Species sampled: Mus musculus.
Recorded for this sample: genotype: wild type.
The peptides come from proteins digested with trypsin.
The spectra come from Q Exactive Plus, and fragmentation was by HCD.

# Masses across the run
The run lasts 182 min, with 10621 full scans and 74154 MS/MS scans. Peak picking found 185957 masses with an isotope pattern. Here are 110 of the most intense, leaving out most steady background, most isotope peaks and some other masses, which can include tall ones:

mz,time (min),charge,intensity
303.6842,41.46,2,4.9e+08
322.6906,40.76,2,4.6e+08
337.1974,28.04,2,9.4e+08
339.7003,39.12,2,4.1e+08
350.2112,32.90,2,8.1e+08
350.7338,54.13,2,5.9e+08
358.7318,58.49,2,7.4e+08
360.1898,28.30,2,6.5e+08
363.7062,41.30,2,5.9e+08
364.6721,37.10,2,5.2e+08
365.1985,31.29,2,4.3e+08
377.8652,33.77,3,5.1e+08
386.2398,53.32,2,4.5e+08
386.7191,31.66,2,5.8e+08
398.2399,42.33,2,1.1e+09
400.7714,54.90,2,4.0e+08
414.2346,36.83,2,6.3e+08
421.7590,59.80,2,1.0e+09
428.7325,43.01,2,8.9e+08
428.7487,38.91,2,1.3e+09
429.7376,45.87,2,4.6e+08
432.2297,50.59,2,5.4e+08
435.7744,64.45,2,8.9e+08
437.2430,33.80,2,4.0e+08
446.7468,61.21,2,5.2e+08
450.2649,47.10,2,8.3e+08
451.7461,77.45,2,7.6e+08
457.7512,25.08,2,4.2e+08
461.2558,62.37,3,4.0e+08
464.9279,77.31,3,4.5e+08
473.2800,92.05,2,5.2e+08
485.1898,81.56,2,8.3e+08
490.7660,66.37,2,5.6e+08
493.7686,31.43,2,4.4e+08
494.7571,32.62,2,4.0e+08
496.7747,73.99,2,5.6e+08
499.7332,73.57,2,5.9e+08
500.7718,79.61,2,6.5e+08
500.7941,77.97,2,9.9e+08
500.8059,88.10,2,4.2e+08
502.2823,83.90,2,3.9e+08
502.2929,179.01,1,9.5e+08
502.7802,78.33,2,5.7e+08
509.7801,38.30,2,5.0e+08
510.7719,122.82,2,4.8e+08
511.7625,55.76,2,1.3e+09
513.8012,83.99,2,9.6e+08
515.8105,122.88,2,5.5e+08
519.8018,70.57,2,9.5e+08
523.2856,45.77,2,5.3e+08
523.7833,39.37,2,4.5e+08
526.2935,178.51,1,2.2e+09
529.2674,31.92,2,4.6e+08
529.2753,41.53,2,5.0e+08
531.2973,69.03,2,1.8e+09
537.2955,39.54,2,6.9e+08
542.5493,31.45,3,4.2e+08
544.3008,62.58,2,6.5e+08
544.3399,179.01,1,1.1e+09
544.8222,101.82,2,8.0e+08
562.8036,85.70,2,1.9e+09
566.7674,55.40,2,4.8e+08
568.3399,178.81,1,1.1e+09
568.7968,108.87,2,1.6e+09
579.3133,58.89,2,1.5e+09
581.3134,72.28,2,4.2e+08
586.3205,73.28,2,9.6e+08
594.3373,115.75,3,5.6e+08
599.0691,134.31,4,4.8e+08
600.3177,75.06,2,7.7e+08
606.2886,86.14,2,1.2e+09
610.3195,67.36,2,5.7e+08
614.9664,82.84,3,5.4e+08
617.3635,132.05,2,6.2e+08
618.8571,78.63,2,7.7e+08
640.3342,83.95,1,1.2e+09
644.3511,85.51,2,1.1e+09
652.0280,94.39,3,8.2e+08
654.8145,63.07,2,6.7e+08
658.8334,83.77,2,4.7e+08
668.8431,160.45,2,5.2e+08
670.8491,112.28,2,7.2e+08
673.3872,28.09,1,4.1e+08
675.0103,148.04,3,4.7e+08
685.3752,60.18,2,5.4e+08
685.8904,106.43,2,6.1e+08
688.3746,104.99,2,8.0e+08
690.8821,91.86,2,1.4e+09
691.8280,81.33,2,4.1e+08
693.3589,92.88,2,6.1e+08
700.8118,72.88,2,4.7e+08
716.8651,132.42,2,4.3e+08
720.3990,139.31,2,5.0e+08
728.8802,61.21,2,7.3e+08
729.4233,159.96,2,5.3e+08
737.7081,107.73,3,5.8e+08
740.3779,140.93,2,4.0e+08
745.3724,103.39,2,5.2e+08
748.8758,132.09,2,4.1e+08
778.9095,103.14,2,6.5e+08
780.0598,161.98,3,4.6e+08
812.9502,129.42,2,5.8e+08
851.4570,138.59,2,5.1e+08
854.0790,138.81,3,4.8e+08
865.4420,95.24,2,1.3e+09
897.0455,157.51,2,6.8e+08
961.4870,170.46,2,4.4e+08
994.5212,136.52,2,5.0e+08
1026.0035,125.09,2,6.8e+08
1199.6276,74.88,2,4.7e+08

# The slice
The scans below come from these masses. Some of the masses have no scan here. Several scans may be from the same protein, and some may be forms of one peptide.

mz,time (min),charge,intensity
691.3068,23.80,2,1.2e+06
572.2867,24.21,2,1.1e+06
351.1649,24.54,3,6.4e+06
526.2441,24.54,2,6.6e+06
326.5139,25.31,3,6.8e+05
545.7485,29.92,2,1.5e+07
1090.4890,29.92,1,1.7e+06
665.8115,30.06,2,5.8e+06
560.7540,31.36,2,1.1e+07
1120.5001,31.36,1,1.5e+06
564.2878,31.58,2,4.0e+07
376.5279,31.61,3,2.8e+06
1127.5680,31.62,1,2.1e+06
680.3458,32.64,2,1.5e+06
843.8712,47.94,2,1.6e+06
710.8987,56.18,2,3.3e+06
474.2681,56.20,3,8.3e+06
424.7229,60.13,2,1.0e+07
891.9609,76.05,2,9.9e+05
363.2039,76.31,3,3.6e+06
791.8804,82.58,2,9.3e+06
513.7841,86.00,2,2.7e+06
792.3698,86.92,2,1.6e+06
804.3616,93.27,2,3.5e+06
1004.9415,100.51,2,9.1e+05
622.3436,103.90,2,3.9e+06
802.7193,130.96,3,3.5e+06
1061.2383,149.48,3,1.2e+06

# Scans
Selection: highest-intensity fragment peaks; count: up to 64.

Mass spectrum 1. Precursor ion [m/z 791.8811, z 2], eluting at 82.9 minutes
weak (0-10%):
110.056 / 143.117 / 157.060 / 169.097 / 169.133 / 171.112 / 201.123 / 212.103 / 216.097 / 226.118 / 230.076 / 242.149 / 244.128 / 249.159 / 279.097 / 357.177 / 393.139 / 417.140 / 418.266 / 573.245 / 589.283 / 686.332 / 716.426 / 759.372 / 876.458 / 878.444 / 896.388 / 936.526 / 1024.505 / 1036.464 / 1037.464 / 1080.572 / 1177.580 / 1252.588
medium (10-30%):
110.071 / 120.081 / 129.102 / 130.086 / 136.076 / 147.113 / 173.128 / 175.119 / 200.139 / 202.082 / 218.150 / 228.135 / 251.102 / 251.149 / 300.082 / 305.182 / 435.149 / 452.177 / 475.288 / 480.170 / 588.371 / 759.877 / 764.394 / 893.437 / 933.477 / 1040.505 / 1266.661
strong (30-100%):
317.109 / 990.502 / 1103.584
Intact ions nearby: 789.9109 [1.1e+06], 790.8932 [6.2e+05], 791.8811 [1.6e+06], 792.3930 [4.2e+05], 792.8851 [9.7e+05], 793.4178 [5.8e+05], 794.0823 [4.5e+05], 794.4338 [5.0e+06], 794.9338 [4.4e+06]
Ion assignments:
y1 +K 147.11
y2 +A 218.15
y3 +S 305.18
y4 +I 418.27
y5 +G 475.29
y6 +L 588.37
y7 +Q 716.43
y8 +C[Carbamidomethyl] 876.46
y9 +G 933.48
y10 +G 990.50
y11 +I 1103.58
y12 +Y 1266.66
b2 +SN 202.08
b3 +D 317.11
b4 +Y 480.17
y1-H2O 129.10
y1-NH3 130.09
y2-H2O 200.14
y2-NH3 201.12
b3-NH3 300.08
a4 452.18
IG-CO internal 143.12
IG internal 171.11
IGG internal 228.14
ND internal 230.08
QL internal 242.15
DY-CO internal 251.10
DY internal 279.10
NDY internal 393.14
immonium Y 136.08
Best hit: SNDYIGGC[Carbamidomethyl]QLGISAK, confident

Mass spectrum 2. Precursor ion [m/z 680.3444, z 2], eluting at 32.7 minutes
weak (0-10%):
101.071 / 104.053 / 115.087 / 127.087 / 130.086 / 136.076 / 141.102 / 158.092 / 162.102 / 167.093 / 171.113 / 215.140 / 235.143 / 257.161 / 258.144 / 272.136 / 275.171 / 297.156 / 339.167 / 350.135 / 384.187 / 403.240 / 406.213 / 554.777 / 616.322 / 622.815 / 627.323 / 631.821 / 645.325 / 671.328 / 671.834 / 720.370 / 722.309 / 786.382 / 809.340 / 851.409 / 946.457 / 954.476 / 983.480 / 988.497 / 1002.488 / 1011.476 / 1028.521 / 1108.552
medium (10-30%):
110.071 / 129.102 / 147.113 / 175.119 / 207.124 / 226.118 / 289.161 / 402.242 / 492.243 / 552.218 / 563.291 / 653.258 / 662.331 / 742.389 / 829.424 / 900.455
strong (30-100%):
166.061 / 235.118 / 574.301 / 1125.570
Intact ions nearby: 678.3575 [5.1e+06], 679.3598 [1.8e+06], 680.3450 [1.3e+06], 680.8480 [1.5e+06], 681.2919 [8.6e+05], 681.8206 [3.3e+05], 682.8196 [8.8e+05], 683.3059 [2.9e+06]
Ion assignments:
y1 +K 147.11
y2 +Q 275.17
y3 +M 406.21
y5 +PA 574.30
y7 +PA 742.39
y8 +S 829.42
y9 +A 900.46
y10 +Q 1028.52
y11 +P 1125.57
y11(2+) 563.29
y12(2+) +H 631.82
b2 +PH 235.12
b8 786.38
b10 +PA 954.48
y1-H2O 129.10
y1-NH3 130.09
y2-H2O 257.16
y2-NH3 258.14
y10-NH3 1011.48
y11-NH3 1108.55
y11-NH3(2+) 554.78
y12-H2O(2+) 622.82
a2 207.12
p-NH3(2+) 671.83
PQ internal 226.12
PQA internal 297.16
PQAS internal 384.19
immonium Q 101.07
immonium M 104.05
immonium H 110.07
Best hit: PHPQASPAPAMQK, confident

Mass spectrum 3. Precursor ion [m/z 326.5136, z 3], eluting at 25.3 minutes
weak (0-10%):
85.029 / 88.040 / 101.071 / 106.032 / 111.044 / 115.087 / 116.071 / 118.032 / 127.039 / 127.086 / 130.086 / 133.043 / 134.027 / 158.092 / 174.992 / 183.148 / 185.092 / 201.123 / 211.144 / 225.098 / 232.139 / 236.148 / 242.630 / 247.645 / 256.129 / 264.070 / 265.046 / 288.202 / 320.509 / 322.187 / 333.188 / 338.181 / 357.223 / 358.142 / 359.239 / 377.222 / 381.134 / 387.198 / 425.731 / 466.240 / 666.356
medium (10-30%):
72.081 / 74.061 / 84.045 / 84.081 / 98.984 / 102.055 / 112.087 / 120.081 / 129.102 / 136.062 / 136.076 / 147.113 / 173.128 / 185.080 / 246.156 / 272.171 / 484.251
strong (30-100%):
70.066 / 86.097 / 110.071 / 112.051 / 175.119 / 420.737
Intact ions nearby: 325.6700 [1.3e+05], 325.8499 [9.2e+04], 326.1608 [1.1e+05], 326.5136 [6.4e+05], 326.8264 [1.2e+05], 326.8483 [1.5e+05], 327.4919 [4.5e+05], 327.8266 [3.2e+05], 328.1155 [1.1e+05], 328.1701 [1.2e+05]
Ion assignments:
y1 +R 175.12
y6(2+) 377.22
y7(2+) +S 420.74
b2 +HS 225.10
b3 +L 338.18
b4 +Q 466.24
y1-NH3 158.09
y4-H2O(2+) 247.65
p-H2O(3+) 320.51
immonium V 72.08
immonium T 74.06
immonium Q-NH3 84.05
immonium L/I 86.10
immonium Q 101.07
immonium H 110.07
immonium R-NH3 112.09
Best hit: HSLQVHTR, probable

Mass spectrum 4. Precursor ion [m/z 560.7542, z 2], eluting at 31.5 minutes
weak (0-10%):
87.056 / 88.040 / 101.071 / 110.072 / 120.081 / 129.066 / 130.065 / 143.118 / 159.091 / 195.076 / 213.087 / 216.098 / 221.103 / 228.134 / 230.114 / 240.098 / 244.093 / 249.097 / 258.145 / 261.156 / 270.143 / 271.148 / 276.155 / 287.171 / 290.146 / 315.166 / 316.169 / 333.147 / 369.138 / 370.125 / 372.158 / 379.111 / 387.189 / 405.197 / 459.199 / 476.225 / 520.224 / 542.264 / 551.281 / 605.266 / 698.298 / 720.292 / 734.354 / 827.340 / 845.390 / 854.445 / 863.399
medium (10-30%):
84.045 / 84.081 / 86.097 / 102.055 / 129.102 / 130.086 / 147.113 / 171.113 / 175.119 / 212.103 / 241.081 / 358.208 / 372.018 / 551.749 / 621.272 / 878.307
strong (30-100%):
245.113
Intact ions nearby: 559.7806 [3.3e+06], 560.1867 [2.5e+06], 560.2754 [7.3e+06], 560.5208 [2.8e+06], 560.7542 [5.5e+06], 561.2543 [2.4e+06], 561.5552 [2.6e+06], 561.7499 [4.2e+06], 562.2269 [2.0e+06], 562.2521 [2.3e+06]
Ion assignments:
y1 +K 147.11
y2 +E 276.16
y3 +E 405.20
y4 +D 520.22
y5 +T 621.27
y6 +L 734.35
y7 +E 863.40
y1-H2O 129.10
y1-NH3 130.09
y2-H2O 258.15
y3-H2O 387.19
y7-H2O 845.39
b2-H2O 240.10
b2-NH3 241.08
b3-H2O 369.14
b3-NH3 370.13
b6-H2O 698.30
b7-H2O 827.34
a1 101.07
a2 230.11
p-H2O(2+) 551.75
immonium E-H2O 84.05
immonium K-NH3 84.08
immonium L/I 86.10
immonium D 88.04
immonium E 102.06
Best hit: QEELTDEEK, confident

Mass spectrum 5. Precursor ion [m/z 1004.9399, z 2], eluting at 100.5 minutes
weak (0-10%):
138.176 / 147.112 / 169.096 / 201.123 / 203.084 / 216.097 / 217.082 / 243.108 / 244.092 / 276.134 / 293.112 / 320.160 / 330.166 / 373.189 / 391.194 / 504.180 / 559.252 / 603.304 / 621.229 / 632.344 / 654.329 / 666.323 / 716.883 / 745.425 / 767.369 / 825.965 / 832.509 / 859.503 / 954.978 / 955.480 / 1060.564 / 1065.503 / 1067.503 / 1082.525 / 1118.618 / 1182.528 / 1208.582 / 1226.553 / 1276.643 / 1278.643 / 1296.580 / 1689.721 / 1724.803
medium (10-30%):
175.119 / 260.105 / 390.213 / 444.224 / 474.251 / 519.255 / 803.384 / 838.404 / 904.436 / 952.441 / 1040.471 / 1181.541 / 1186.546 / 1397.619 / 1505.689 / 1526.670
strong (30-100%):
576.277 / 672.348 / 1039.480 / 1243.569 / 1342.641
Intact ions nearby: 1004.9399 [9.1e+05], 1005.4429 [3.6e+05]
Ion assignments:
y1 +R 175.12
y4 +PAM 474.25
y6 +PT 672.35
y7 +M 803.38
y8 +T 904.44
y9 +Y 1067.50
y10 +N 1181.54
y11 +D 1296.58
y12 +T 1397.62
y13 +E 1526.67
y14 +Y 1689.72
b3 +VGY 320.16
Best hit: VGYYETDNYTMPTPAMR, confident

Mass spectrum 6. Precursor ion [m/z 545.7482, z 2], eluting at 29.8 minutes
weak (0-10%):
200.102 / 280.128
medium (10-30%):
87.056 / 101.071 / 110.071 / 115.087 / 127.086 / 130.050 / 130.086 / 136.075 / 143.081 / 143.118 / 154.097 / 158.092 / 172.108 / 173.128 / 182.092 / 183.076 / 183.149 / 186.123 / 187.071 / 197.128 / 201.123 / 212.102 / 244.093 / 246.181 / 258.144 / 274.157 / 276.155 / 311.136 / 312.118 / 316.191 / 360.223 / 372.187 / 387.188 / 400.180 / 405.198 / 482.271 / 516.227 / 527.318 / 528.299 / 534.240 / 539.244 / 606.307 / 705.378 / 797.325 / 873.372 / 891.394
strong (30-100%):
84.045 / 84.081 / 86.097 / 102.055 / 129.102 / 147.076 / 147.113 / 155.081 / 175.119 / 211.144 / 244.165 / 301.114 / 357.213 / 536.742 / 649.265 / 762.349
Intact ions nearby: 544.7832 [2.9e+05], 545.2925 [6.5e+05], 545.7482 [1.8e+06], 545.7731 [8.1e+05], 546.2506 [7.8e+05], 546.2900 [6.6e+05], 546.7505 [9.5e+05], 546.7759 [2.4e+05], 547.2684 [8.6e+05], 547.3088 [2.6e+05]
Ion assignments:
y1 +K 147.11
y2 +E 276.16
y3 +E 405.20
y4 +E 534.24
y5 +D 649.27
y6 +L 762.35
y7 +E 891.39
b2 +QA 200.10
y1-H2O 129.10
y1-NH3 130.09
y2-H2O 258.14
y3-H2O 387.19
y4-H2O 516.23
b2-H2O 182.09
b2-NH3 183.08
b3-H2O 311.14
b3-NH3 312.12
b5-H2O 539.24
b7-H2O 797.33
a1 101.07
a2 172.11
p-H2O(2+) 536.74
immonium E-H2O 84.05
immonium K-NH3 84.08
immonium L/I 86.10
immonium E 102.06
Best hit: QAELDEEEK, confident

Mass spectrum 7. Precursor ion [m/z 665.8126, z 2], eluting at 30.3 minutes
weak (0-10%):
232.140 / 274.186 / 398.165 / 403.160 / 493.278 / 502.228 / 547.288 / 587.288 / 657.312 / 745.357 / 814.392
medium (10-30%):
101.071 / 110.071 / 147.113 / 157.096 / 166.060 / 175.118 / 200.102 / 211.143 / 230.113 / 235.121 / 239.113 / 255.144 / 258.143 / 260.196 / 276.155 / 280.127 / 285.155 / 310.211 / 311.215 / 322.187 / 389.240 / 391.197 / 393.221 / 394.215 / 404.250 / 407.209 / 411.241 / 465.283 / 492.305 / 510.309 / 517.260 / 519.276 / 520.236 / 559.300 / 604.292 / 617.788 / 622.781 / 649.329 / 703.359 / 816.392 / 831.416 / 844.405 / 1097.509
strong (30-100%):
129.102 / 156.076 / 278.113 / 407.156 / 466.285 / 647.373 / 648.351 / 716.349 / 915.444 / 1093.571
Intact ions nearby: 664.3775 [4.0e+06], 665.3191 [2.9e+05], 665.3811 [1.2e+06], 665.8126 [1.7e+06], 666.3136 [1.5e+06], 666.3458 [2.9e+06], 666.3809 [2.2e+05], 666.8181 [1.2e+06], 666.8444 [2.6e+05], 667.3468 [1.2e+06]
Ion assignments:
y1 +R 175.12
y2 +G 232.14
y6 716.35
y7 +Q 844.41
y8 +A 915.44
b4-H2O 398.17
immonium Q 101.07
Best hit: ADTQAQPQMQGR, probable

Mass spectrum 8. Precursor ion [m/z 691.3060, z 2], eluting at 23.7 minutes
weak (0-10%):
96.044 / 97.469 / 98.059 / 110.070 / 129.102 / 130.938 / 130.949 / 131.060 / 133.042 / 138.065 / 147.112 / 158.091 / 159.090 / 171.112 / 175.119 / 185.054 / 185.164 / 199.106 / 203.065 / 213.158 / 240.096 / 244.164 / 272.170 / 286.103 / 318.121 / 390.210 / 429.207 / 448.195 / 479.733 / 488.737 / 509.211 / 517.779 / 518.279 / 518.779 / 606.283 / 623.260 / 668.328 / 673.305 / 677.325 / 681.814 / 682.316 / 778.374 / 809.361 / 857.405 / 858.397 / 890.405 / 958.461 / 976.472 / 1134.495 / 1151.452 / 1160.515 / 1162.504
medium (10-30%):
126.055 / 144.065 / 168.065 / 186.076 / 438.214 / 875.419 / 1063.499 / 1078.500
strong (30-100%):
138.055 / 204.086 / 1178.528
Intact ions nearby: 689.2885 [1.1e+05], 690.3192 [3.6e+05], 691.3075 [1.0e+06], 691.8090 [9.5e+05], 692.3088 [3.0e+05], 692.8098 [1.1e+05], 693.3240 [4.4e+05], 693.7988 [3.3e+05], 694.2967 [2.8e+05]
Ion assignments:
y1 +R 175.12
y3 +SQ 390.21
y5 +SE 606.28
y6 +A 677.33
y7 +T 778.37
y8 +P 875.42
y8(2+) 438.21
y9 +T 976.47
y9(2+) 488.74
y10 +S 1063.50
b2 +DS 203.07
y1-NH3 158.09
y8-H2O 857.41
y8-NH3 858.40
y8-H2O(2+) 429.21
y9-H2O 958.46
y9-H2O(2+) 479.73
b2-H2O 185.05
b3-H2O 286.10
ox HexNAc fragment 138.06
ox HexNAc fragment 144.07
ox HexNAc-2H2O 168.07
ox HexNAc-H2O 186.08
ox HexNAc 204.09
Y0 1178.53
TP-CO internal 171.11
TP internal 199.11
Best hit: DSTPTASESQR, carrying O-linked sugar of composition HexNAc1 (+203.079 Da) at an undetermined site, probable

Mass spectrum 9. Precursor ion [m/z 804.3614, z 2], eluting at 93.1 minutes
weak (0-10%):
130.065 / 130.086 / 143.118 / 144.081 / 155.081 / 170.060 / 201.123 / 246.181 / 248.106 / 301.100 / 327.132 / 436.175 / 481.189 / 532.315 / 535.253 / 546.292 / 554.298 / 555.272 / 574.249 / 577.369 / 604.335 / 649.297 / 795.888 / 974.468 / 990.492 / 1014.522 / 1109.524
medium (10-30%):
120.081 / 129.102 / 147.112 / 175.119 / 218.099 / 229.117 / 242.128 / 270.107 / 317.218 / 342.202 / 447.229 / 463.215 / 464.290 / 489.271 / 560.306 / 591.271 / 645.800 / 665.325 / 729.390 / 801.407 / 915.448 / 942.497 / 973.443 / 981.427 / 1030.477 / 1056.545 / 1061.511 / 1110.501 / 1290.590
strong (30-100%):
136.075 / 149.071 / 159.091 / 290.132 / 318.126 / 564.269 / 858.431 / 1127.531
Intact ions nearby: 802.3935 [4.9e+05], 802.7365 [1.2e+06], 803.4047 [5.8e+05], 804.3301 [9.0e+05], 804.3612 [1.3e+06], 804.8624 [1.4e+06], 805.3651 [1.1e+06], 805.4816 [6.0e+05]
Ion assignments:
y1 +K 147.11
y4 +SND 463.22
y5 +Q 591.27
y7 +PL 801.41
y8 +G 858.43
y10 +GD 1030.48
y11 +P 1127.53
y11(2+) 564.27
y12 +Y 1290.59
y12(2+) 645.80
b2 +WM 318.13
b3 +Y 481.19
y1-H2O 129.10
y1-NH3 130.09
y5-NH3 574.25
y11-H2O 1109.52
y11-NH3 1110.50
a2 290.13
PG internal 155.08
PGD internal 270.11
immonium Y 136.08
immonium W 159.09
Best hit: WMYPGDGPLQSNDK, confident

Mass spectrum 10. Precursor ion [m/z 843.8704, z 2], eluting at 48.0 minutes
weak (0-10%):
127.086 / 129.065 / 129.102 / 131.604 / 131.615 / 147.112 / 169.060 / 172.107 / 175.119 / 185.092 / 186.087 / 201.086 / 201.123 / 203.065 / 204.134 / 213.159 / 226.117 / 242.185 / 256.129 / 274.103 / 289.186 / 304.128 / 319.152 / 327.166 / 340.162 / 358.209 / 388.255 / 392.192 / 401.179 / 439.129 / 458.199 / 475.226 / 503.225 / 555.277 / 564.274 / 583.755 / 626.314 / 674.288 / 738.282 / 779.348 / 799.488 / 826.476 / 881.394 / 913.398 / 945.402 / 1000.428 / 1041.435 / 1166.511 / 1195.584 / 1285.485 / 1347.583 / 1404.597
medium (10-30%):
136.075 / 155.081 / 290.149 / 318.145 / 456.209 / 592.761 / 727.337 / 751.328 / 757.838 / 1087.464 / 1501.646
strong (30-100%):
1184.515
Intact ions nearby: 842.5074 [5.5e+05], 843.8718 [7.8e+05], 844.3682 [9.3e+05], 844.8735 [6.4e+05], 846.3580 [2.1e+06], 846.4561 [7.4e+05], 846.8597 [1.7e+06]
Ion assignments:
y1 +R 175.12
y5 564.27
y6 +Y 727.34
y8 +AD 913.40
y9 +S 1000.43
y10 +S 1087.46
y11 +P 1184.52
y11(2+) 592.76
y12 +Y 1347.58
y12(2+) 674.29
y13 +G 1404.60
y14 +P 1501.65
y14(2+) 751.33
b2 +GQ 186.09
b4 +PG 340.16
b5 +Y 503.23
y11-H2O 1166.51
y11-H2O(2+) 583.76
b2-NH3 169.06
a5 475.23
PG-CO internal 127.09
PG internal 155.08
PS internal 185.09
QP internal 226.12
SAD internal 274.10
PGY internal 318.15
immonium Y 136.08
Best hit: GQPGYPSSADYSQSSR, confident

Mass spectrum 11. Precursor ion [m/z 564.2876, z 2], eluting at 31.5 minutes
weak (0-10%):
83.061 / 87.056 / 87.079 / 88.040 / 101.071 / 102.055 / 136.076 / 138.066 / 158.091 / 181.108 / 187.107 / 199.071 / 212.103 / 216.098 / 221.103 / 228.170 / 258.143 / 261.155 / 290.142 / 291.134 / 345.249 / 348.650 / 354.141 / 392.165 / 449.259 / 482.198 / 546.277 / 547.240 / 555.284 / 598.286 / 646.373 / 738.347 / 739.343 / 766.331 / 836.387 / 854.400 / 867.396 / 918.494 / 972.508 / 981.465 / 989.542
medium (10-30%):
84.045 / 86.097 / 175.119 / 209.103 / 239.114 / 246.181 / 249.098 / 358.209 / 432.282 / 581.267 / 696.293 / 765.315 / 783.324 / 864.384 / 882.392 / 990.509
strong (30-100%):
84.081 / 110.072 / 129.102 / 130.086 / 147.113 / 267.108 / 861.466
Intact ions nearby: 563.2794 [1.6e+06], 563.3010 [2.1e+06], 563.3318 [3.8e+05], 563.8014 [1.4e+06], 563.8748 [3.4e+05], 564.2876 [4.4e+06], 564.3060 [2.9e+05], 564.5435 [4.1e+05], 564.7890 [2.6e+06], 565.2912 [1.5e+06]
Ion assignments:
y1 +K 147.11
y2 +V 246.18
y3 +V 345.25
y4 +S 432.28
y6 +VD 646.37
y8 +SQ 861.47
y9 +E 990.51
b2 +HE 267.11
b3 +S 354.14
b4 +Q 482.20
b5 +V 581.27
b5(2+) 291.13
b6 +D 696.29
b6(2+) 348.65
b7 +S 783.32
b7(2+) 392.17
b8 +V 882.39
b9 +V 981.47
y1-H2O 129.10
y1-NH3 130.09
y2-H2O 228.17
b2-H2O 249.10
b7-H2O 765.32
b8-H2O 864.38
a2 239.11
a8 854.40
p-H2O(2+) 555.28
SV internal 187.11
SQ internal 216.10
immonium E-H2O 84.05
immonium K-NH3 84.08
immonium D 88.04
immonium Q 101.07
immonium E 102.06
immonium H 110.07
Best hit: HESQVDSVVK, confident

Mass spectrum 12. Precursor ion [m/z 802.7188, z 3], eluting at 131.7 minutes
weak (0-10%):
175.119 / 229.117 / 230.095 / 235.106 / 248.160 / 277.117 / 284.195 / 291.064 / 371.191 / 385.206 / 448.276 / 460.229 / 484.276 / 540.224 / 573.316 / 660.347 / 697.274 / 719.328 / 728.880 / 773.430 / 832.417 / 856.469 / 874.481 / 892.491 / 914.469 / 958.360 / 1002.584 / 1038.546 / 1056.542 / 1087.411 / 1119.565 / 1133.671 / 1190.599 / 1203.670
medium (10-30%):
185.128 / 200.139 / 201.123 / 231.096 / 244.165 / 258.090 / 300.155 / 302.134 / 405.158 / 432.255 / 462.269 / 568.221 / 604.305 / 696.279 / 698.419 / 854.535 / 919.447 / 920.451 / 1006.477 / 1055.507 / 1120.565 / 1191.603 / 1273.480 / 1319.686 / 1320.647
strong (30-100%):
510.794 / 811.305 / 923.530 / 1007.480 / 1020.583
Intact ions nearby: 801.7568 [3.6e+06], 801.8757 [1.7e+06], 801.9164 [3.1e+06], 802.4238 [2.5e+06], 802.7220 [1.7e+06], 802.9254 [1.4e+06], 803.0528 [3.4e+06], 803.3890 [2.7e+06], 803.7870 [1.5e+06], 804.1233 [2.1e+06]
Ion assignments:
y2 +TK 248.16
y4 +SL 448.28
y6 +HL 698.42
y8 +PQ 923.53
y8(2+) 462.27
y9 +P 1020.58
y9(2+) 510.79
y10 +I 1133.67
b2 +PC[Carbamidomethyl] 258.09
b3 +F 405.16
b4 +Y 568.22
b5 +Q 696.28
b6 +D 811.31
b8 +FE 1087.41
b10 +AD 1273.48
a2 230.10
a4 540.22
LS internal 201.12
DI internal 229.12
FE internal 277.12
ADI internal 300.16
PPQH internal 460.23
PPQHL internal 573.32
PPQHLS internal 660.35
Best hit: PC[Carbamidomethyl]FYQDFEADIPPQHLSLTK, confident

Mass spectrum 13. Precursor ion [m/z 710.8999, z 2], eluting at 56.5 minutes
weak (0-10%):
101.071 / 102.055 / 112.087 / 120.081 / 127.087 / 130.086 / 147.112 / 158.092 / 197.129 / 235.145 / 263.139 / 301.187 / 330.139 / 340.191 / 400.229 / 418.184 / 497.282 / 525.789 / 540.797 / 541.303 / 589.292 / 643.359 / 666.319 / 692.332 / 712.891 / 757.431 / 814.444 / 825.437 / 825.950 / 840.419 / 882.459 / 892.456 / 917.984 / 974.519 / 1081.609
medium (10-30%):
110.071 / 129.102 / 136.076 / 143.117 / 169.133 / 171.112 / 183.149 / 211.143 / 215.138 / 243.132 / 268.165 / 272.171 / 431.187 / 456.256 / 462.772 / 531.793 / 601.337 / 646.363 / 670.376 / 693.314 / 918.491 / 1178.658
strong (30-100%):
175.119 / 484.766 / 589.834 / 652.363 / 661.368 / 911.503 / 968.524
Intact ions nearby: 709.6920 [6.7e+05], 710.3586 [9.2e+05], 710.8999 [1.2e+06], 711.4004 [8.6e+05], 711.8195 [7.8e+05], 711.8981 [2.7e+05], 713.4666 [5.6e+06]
Ion assignments:
y1 +K 147.11
y3 +PG 301.19
y6 +SGR 601.34
y8 +GV 757.43
y9 +G 814.44
y10 +P 911.50
y10(2+) 456.26
y11 +G 968.52
y11(2+) 484.77
y12 +L 1081.61
y12(2+) 541.30
y13 +P 1178.66
y13(2+) 589.83
b2 +LE 243.13
b3 +P 340.19
y1-H2O 129.10
y1-NH3 130.09
y5-NH3 497.28
b7-H2O 646.36
a2 215.14
PLG internal 268.17
VSGR internal 400.23
immonium E 102.06
immonium R-NH3 112.09
Best hit: LEPLGPGGVSGRPGK, confident

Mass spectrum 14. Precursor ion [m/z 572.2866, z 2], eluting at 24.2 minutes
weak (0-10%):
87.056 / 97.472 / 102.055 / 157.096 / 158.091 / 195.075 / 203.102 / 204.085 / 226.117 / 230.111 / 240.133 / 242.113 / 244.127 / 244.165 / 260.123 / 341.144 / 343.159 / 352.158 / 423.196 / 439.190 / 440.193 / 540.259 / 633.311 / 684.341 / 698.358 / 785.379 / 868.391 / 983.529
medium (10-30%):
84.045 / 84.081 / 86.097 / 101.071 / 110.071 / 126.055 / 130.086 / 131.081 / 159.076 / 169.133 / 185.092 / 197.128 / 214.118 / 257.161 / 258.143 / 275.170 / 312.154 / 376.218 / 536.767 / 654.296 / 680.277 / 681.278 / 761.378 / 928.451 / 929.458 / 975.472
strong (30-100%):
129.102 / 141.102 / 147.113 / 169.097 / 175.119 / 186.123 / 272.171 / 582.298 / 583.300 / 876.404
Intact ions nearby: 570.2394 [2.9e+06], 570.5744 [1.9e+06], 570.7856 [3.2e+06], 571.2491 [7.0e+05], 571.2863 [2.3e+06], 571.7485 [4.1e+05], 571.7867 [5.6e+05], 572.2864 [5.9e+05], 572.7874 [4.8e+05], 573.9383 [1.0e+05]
Ion assignments:
y1 +K 147.11
y2 +Q 275.17
y3 +T 376.22
y7 761.38
y8 +N[Deamidated] 876.40
y9 +V 975.47
y10(2+) +P 536.77
b2 +AP 169.10
y1-H2O 129.10
y1-NH3 130.09
y2-H2O 257.16
y2-NH3 258.14
a2 141.10
PVN[Deamidated] internal 312.15
VN[Deamidated]GA internal 343.16
immonium E-H2O 84.05
immonium K-NH3 84.08
immonium Q 101.07
immonium E 102.06
Best hit: APVN[Deamidated]GAEQTQK, confident

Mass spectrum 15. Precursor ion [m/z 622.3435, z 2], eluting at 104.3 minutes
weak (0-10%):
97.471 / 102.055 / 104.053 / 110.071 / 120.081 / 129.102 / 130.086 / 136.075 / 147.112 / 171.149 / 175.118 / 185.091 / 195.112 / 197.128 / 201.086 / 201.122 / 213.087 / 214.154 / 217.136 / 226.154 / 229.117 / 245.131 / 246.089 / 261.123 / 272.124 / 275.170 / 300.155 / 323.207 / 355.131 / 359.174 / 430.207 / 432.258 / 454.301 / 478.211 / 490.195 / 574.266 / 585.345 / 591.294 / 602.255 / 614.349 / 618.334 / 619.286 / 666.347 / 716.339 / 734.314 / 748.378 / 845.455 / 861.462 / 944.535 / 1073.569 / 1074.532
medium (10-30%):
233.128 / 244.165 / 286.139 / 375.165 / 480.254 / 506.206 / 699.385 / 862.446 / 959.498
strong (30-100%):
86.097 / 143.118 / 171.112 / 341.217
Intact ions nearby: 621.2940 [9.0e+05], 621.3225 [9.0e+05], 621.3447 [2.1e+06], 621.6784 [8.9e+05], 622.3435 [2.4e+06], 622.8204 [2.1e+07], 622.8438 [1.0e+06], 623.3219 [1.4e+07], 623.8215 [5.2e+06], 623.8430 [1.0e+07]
Ion assignments:
y1 +R 175.12
y4 +GTV 432.26
y5 +W 618.33
y7 +NL 845.46
y8 +V 944.54
y9 +E 1073.57
b2 +VA 171.11
b3 +E 300.16
a2 143.12
immonium L/I 86.10
immonium E 102.06
Best hit: VAEVNLWGTVR, likely

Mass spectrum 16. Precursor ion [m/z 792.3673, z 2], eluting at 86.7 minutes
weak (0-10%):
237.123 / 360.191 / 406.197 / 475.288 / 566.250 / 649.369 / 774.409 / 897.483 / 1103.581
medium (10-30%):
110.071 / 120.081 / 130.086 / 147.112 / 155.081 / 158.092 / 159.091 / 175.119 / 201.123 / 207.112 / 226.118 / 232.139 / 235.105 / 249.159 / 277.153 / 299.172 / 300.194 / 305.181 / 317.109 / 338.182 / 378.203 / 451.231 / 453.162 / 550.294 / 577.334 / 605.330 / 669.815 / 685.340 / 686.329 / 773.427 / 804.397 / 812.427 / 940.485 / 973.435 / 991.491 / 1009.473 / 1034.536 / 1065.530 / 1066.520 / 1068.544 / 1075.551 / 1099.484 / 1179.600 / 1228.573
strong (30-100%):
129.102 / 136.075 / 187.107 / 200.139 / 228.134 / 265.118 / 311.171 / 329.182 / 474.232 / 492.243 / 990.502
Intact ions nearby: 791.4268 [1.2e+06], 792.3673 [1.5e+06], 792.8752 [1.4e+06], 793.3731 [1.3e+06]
Ion assignments:
y1 +K 147.11
y3 +SA 305.18
y5 +GI 475.29
y10 990.50
y11 +I 1103.58
b3 +SND 317.11
y1-H2O 129.10
y1-NH3 130.09
y2-H2O 200.14
y2-NH3 201.12
immonium Y 136.08
Best hit: SNDYIGGC[Carbamidomethyl]QLGISAK at M+1, unlikely; or SN[Deamidated]DYIGGC[Carbamidomethyl]QLGISAK, unlikely

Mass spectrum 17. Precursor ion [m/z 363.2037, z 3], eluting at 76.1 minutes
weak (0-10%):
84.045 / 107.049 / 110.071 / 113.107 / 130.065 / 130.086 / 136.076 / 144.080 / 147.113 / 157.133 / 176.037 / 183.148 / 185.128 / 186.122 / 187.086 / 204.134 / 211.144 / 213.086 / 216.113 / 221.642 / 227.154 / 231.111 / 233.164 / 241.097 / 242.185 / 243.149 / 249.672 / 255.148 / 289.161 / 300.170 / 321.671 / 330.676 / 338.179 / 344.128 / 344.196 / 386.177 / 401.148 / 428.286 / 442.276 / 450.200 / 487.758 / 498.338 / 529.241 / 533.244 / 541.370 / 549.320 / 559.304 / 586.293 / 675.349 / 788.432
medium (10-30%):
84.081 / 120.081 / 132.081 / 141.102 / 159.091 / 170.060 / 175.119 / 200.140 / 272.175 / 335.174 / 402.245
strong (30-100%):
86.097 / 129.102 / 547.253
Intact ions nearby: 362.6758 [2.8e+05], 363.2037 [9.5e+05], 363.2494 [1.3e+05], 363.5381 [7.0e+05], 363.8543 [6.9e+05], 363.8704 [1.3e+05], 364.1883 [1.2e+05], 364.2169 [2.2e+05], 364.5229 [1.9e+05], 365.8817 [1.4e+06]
Ion assignments:
y1 +K 147.11
y2 +G 204.13
y3 +M 335.17
y4 +D 450.20
y5 +P 547.25
y6 +K 675.35
y6(2+) 338.18
y7 +L 788.43
y8(2+) +W 487.76
b2 +LW 300.17
y1-H2O 129.10
y1-NH3 130.09
y2-H2O 186.12
y5-H2O 529.24
a2 272.18
PD internal 213.09
LK internal 242.19
PDM internal 344.13
PDMG internal 401.15
immonium K-NH3 84.08
immonium L/I 86.10
immonium W 159.09
Best hit: LWLKPDMGK, confident

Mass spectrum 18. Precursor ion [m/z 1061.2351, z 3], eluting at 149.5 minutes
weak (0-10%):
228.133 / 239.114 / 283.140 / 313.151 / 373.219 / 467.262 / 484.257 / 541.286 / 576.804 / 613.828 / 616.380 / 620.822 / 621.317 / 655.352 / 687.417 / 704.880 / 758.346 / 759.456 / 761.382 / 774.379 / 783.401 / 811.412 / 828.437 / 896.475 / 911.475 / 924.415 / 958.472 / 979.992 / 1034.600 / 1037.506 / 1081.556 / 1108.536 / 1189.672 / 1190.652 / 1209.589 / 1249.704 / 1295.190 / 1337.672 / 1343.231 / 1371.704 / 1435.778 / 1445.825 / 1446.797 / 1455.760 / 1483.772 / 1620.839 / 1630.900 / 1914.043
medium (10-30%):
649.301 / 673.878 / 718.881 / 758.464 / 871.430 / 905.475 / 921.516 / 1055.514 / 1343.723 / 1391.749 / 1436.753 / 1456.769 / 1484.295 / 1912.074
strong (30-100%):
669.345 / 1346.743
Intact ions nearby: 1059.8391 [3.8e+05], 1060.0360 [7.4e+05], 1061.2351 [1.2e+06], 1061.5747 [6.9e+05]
Ion assignments:
y5 616.38
y6 +A 687.42
y7 +A 758.46
y8 +Y 921.52
y9 +L 1034.60
y11 +SQ 1249.70
y12 +P 1346.74
y12(2+) 673.88
y13 +V 1445.83
y15 +GQ 1630.90
y18 +PLA 1912.07
y25(2+) 1343.23
y26(2+) +P 1391.75
y28(2+) +PS 1483.77
b19-H2O 1914.04
PSQ internal 313.15
PLAGQ internal 467.26
y25(2+) isotope 1343.72
Best hit: TLPSPPPEEAHLPLAGQVPSQLYAASLLQR at M+1, unlikely

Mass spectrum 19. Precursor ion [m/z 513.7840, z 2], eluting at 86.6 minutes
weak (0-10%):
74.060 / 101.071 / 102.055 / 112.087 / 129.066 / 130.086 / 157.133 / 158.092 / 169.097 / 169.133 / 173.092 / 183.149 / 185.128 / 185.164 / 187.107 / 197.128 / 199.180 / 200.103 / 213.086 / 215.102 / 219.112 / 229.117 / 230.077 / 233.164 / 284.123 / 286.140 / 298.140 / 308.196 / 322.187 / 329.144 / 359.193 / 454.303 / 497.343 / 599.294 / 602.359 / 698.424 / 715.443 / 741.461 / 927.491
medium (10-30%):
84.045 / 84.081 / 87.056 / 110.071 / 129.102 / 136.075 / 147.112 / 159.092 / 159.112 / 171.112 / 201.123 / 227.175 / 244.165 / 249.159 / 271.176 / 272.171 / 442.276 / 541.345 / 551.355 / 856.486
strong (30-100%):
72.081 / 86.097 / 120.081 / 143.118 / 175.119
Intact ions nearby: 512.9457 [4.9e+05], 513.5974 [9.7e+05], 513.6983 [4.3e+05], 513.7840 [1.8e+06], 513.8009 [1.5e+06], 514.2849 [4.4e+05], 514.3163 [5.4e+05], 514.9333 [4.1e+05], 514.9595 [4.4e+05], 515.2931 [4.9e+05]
Ion assignments:
y1 +K 147.11
y2 +P 244.17
y4 +PL 454.30
y5 +P 551.36
y6 +F 698.42
y8 +N[Deamidated]N 927.49
b2 +VN[Deamidated] 215.10
b3 +N 329.14
y1-H2O 129.10
y1-NH3 130.09
a2 187.11
PPL internal 308.20
immonium V 72.08
immonium K-NH3 84.08
immonium L/I 86.10
immonium N 87.06
immonium F 120.08
Best hit: VN[Deamidated]NFPPLPK, probable

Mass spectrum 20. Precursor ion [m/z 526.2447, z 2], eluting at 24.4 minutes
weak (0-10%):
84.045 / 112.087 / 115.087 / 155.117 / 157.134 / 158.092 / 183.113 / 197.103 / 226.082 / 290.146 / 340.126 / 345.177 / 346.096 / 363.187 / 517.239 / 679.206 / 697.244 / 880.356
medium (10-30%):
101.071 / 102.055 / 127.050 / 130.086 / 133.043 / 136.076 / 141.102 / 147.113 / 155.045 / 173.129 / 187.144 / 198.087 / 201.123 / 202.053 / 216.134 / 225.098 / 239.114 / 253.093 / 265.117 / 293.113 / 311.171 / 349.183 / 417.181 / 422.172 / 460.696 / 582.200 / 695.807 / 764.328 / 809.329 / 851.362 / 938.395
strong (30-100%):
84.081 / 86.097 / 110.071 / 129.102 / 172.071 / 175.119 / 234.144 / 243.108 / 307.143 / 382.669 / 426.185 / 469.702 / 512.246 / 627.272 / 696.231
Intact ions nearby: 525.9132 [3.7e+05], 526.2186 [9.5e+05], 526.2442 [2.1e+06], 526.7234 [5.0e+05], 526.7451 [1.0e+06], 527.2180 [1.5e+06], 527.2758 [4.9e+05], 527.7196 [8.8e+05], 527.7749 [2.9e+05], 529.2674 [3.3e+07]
Ion assignments:
y1 +R 175.12
y3 +SS 349.18
y4 +Y 512.25
y5 +D 627.27
y6 +H 764.33
y6(2+) 382.67
y7 +S 851.36
y7(2+) 426.19
y8 +S 938.40
y8(2+) 469.70
b2 +LS 201.12
y1-NH3 158.09
y7-H2O(2+) 417.18
y8-H2O(2+) 460.70
b2-H2O 183.11
a2 173.13
p-H2O(2+) 517.24
SH-CO internal 197.10
SH internal 225.10
HD internal 253.09
SHD internal 340.13
immonium L/I 86.10
immonium H 110.07
immonium R-NH3 112.09
immonium Y 136.08
Best hit: LSSHDYSSR, confident

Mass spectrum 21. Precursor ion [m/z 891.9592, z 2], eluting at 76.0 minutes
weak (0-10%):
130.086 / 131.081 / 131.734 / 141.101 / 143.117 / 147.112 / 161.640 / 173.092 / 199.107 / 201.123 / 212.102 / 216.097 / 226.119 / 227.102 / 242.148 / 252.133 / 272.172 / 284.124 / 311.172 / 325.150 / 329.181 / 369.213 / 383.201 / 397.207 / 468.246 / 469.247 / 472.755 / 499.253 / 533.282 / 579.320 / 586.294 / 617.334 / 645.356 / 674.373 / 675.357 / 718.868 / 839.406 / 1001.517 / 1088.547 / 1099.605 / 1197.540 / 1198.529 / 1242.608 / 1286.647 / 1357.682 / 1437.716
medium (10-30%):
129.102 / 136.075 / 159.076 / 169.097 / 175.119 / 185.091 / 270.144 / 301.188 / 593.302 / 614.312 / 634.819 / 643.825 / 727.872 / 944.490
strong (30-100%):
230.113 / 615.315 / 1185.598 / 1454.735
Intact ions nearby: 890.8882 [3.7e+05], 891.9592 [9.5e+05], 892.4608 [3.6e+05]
Ion assignments:
y1 +R 175.12
y2 +P 272.17
y5 +FQQ 675.36
y8 +PTA 944.49
y9 +G 1001.52
y10 +S 1088.55
y11 +P 1185.60
y11(2+) 593.30
y12 +T 1286.65
y12(2+) 643.83
y13 +A 1357.68
y14 +P 1454.74
y14(2+) 727.87
b2 +SA 159.08
b3 +A 230.11
b4 +V 329.18
y3-NH3 383.20
y12-H2O(2+) 634.82
y14-NH3 1437.72
y14-H2O(2+) 718.87
b3-H2O 212.10
b4-H2O 311.17
a2 131.08
a4 301.19
PA-CO internal 141.10
PA internal 169.10
AT internal 173.09
PS internal 185.09
TP internal 199.11
QP internal 226.12
AAV internal 242.15
PAT-H2O internal 252.13
PAT internal 270.14
VPAT internal 369.21
Best hit: SAAVPATPSGPTAFQQPR, confident

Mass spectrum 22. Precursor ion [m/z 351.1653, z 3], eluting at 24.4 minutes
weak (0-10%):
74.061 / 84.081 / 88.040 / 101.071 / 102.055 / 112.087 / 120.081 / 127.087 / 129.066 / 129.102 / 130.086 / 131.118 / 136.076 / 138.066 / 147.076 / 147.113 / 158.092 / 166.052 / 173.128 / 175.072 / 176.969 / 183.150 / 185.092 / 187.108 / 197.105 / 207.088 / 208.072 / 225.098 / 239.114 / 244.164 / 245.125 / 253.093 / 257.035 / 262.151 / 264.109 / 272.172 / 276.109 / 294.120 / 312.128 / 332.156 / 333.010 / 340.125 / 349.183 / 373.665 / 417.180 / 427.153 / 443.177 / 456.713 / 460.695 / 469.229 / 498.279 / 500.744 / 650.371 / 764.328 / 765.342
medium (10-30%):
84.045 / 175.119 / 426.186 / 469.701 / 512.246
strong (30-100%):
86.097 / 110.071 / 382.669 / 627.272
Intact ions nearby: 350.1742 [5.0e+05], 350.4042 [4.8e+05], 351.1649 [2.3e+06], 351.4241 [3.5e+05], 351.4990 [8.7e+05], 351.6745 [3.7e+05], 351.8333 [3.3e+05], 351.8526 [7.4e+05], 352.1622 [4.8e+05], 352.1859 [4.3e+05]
Same neutral mass as scan 20, at another charge and at about the same time. Shared peaks include scan 20's y1, y3, y4, y5, y6, y6(2+), y7(2+) and y8(2+).
Ion assignments:
y1 +R 175.12
y2 +S 262.15
y3 +S 349.18
y4 +Y 512.25
y5 +D 627.27
y6 +H 764.33
y6(2+) 382.67
y7(2+) +S 426.19
y8(2+) +S 469.70
y1-NH3 158.09
y2-NH3 245.13
y3-NH3 332.16
y6-H2O(2+) 373.67
y7-H2O(2+) 417.18
y8-H2O(2+) 460.70
a2 173.13
SS-CO internal 147.08
SS internal 175.07
SH-CO internal 197.11
SH-H2O internal 207.09
SH internal 225.10
HD internal 253.09
SSH-H2O internal 294.12
SSH internal 312.13
SHD internal 340.13
immonium L/I 86.10
immonium D 88.04
immonium H 110.07
immonium R-NH3 112.09
immonium Y 136.08
Best hit: LSSHDYSSR, confident

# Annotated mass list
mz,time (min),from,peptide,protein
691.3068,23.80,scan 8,DSTPTASESQR with O-linked sugar of composition HexNAc1 (+203.079 Da); the site is not settled,Bsn
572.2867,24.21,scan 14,APVN[Deamidated]GAEQTQK,Tjp1
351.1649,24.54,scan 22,LSSHDYSSR,Bsn
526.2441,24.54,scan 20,LSSHDYSSR,Bsn
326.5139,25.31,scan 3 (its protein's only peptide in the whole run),HSLQVHTR,Zbtb24 (rests on one peptide)
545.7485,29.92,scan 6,QAELDEEEK,Bsn (or a close relative)
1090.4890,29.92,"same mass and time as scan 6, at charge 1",QAELDEEEK,Bsn (or a close relative)
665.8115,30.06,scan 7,ADTQAQPQMQGR,Bsn
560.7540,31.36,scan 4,QEELTDEEK,Rph3a
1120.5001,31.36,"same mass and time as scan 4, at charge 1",QEELTDEEK,Rph3a
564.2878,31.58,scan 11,HESQVDSVVK,Reep5
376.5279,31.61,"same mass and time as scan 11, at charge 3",HESQVDSVVK,Reep5
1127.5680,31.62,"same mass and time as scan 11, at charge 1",HESQVDSVVK,Reep5
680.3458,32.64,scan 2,PHPQASPAPAMQK,Bsn
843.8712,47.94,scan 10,GQPGYPSSADYSQSSR,Bsn
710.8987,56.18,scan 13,LEPLGPGGVSGRPGK,Bsn
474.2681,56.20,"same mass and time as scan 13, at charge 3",LEPLGPGGVSGRPGK,Bsn
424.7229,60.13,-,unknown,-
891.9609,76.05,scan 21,SAAVPATPSGPTAFQQPR,Bsn
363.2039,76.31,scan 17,LWLKPDMGK,Rph3a
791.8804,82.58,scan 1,SNDYIGGC[Carbamidomethyl]QLGISAK,Rph3a
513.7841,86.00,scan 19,VN[Deamidated]NFPPLPK,Scamp5
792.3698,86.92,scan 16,SNDYIGGC[Carbamidomethyl]QLGISAK at M+1 (only a guess),"Rph3a, if the peptide is right"
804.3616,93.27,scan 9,WMYPGDGPLQSNDK,Rph3a
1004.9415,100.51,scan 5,VGYYETDNYTMPTPAMR,Faah
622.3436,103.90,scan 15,VAEVNLWGTVR (uncertain),"Bdh1, if the peptide is right"
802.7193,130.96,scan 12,PC[Carbamidomethyl]FYQDFEADIPPQHLSLTK,Scamp5
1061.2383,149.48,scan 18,TLPSPPPEEAHLPLAGQVPSQLYAASLLQR at M+1 (only a guess),"Bsn, if the peptide is right"

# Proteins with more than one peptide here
- Scans 1, 4, 9 and 17: 4 peptides of Rabphilin-3A (Rph3a, P47708). These scans cover residues 9-22, 43-51, 579-587 and 634-648 of its 681 residues. Scan 16 may belong here too.
- Scans 2, 6, 7, 8, 10, 13, 20, 21 and 22: 8 peptides of Protein bassoon (Bsn, O88737). These scans cover residues 2971-2979, 3047-3064, 3252-3277, 3464-3472, 3690-3702, 3704-3719 and 3748-3759 of its 3942 residues. 1 of the peptides could also come from a close relative. Scan 18 may belong here too.
- Scans 12 and 19: 2 peptides of Secretory carrier-associated membrane protein 5 (Scamp5, Q9JKD3). These scans cover residues 5-13 and 19-38 of its 235 residues.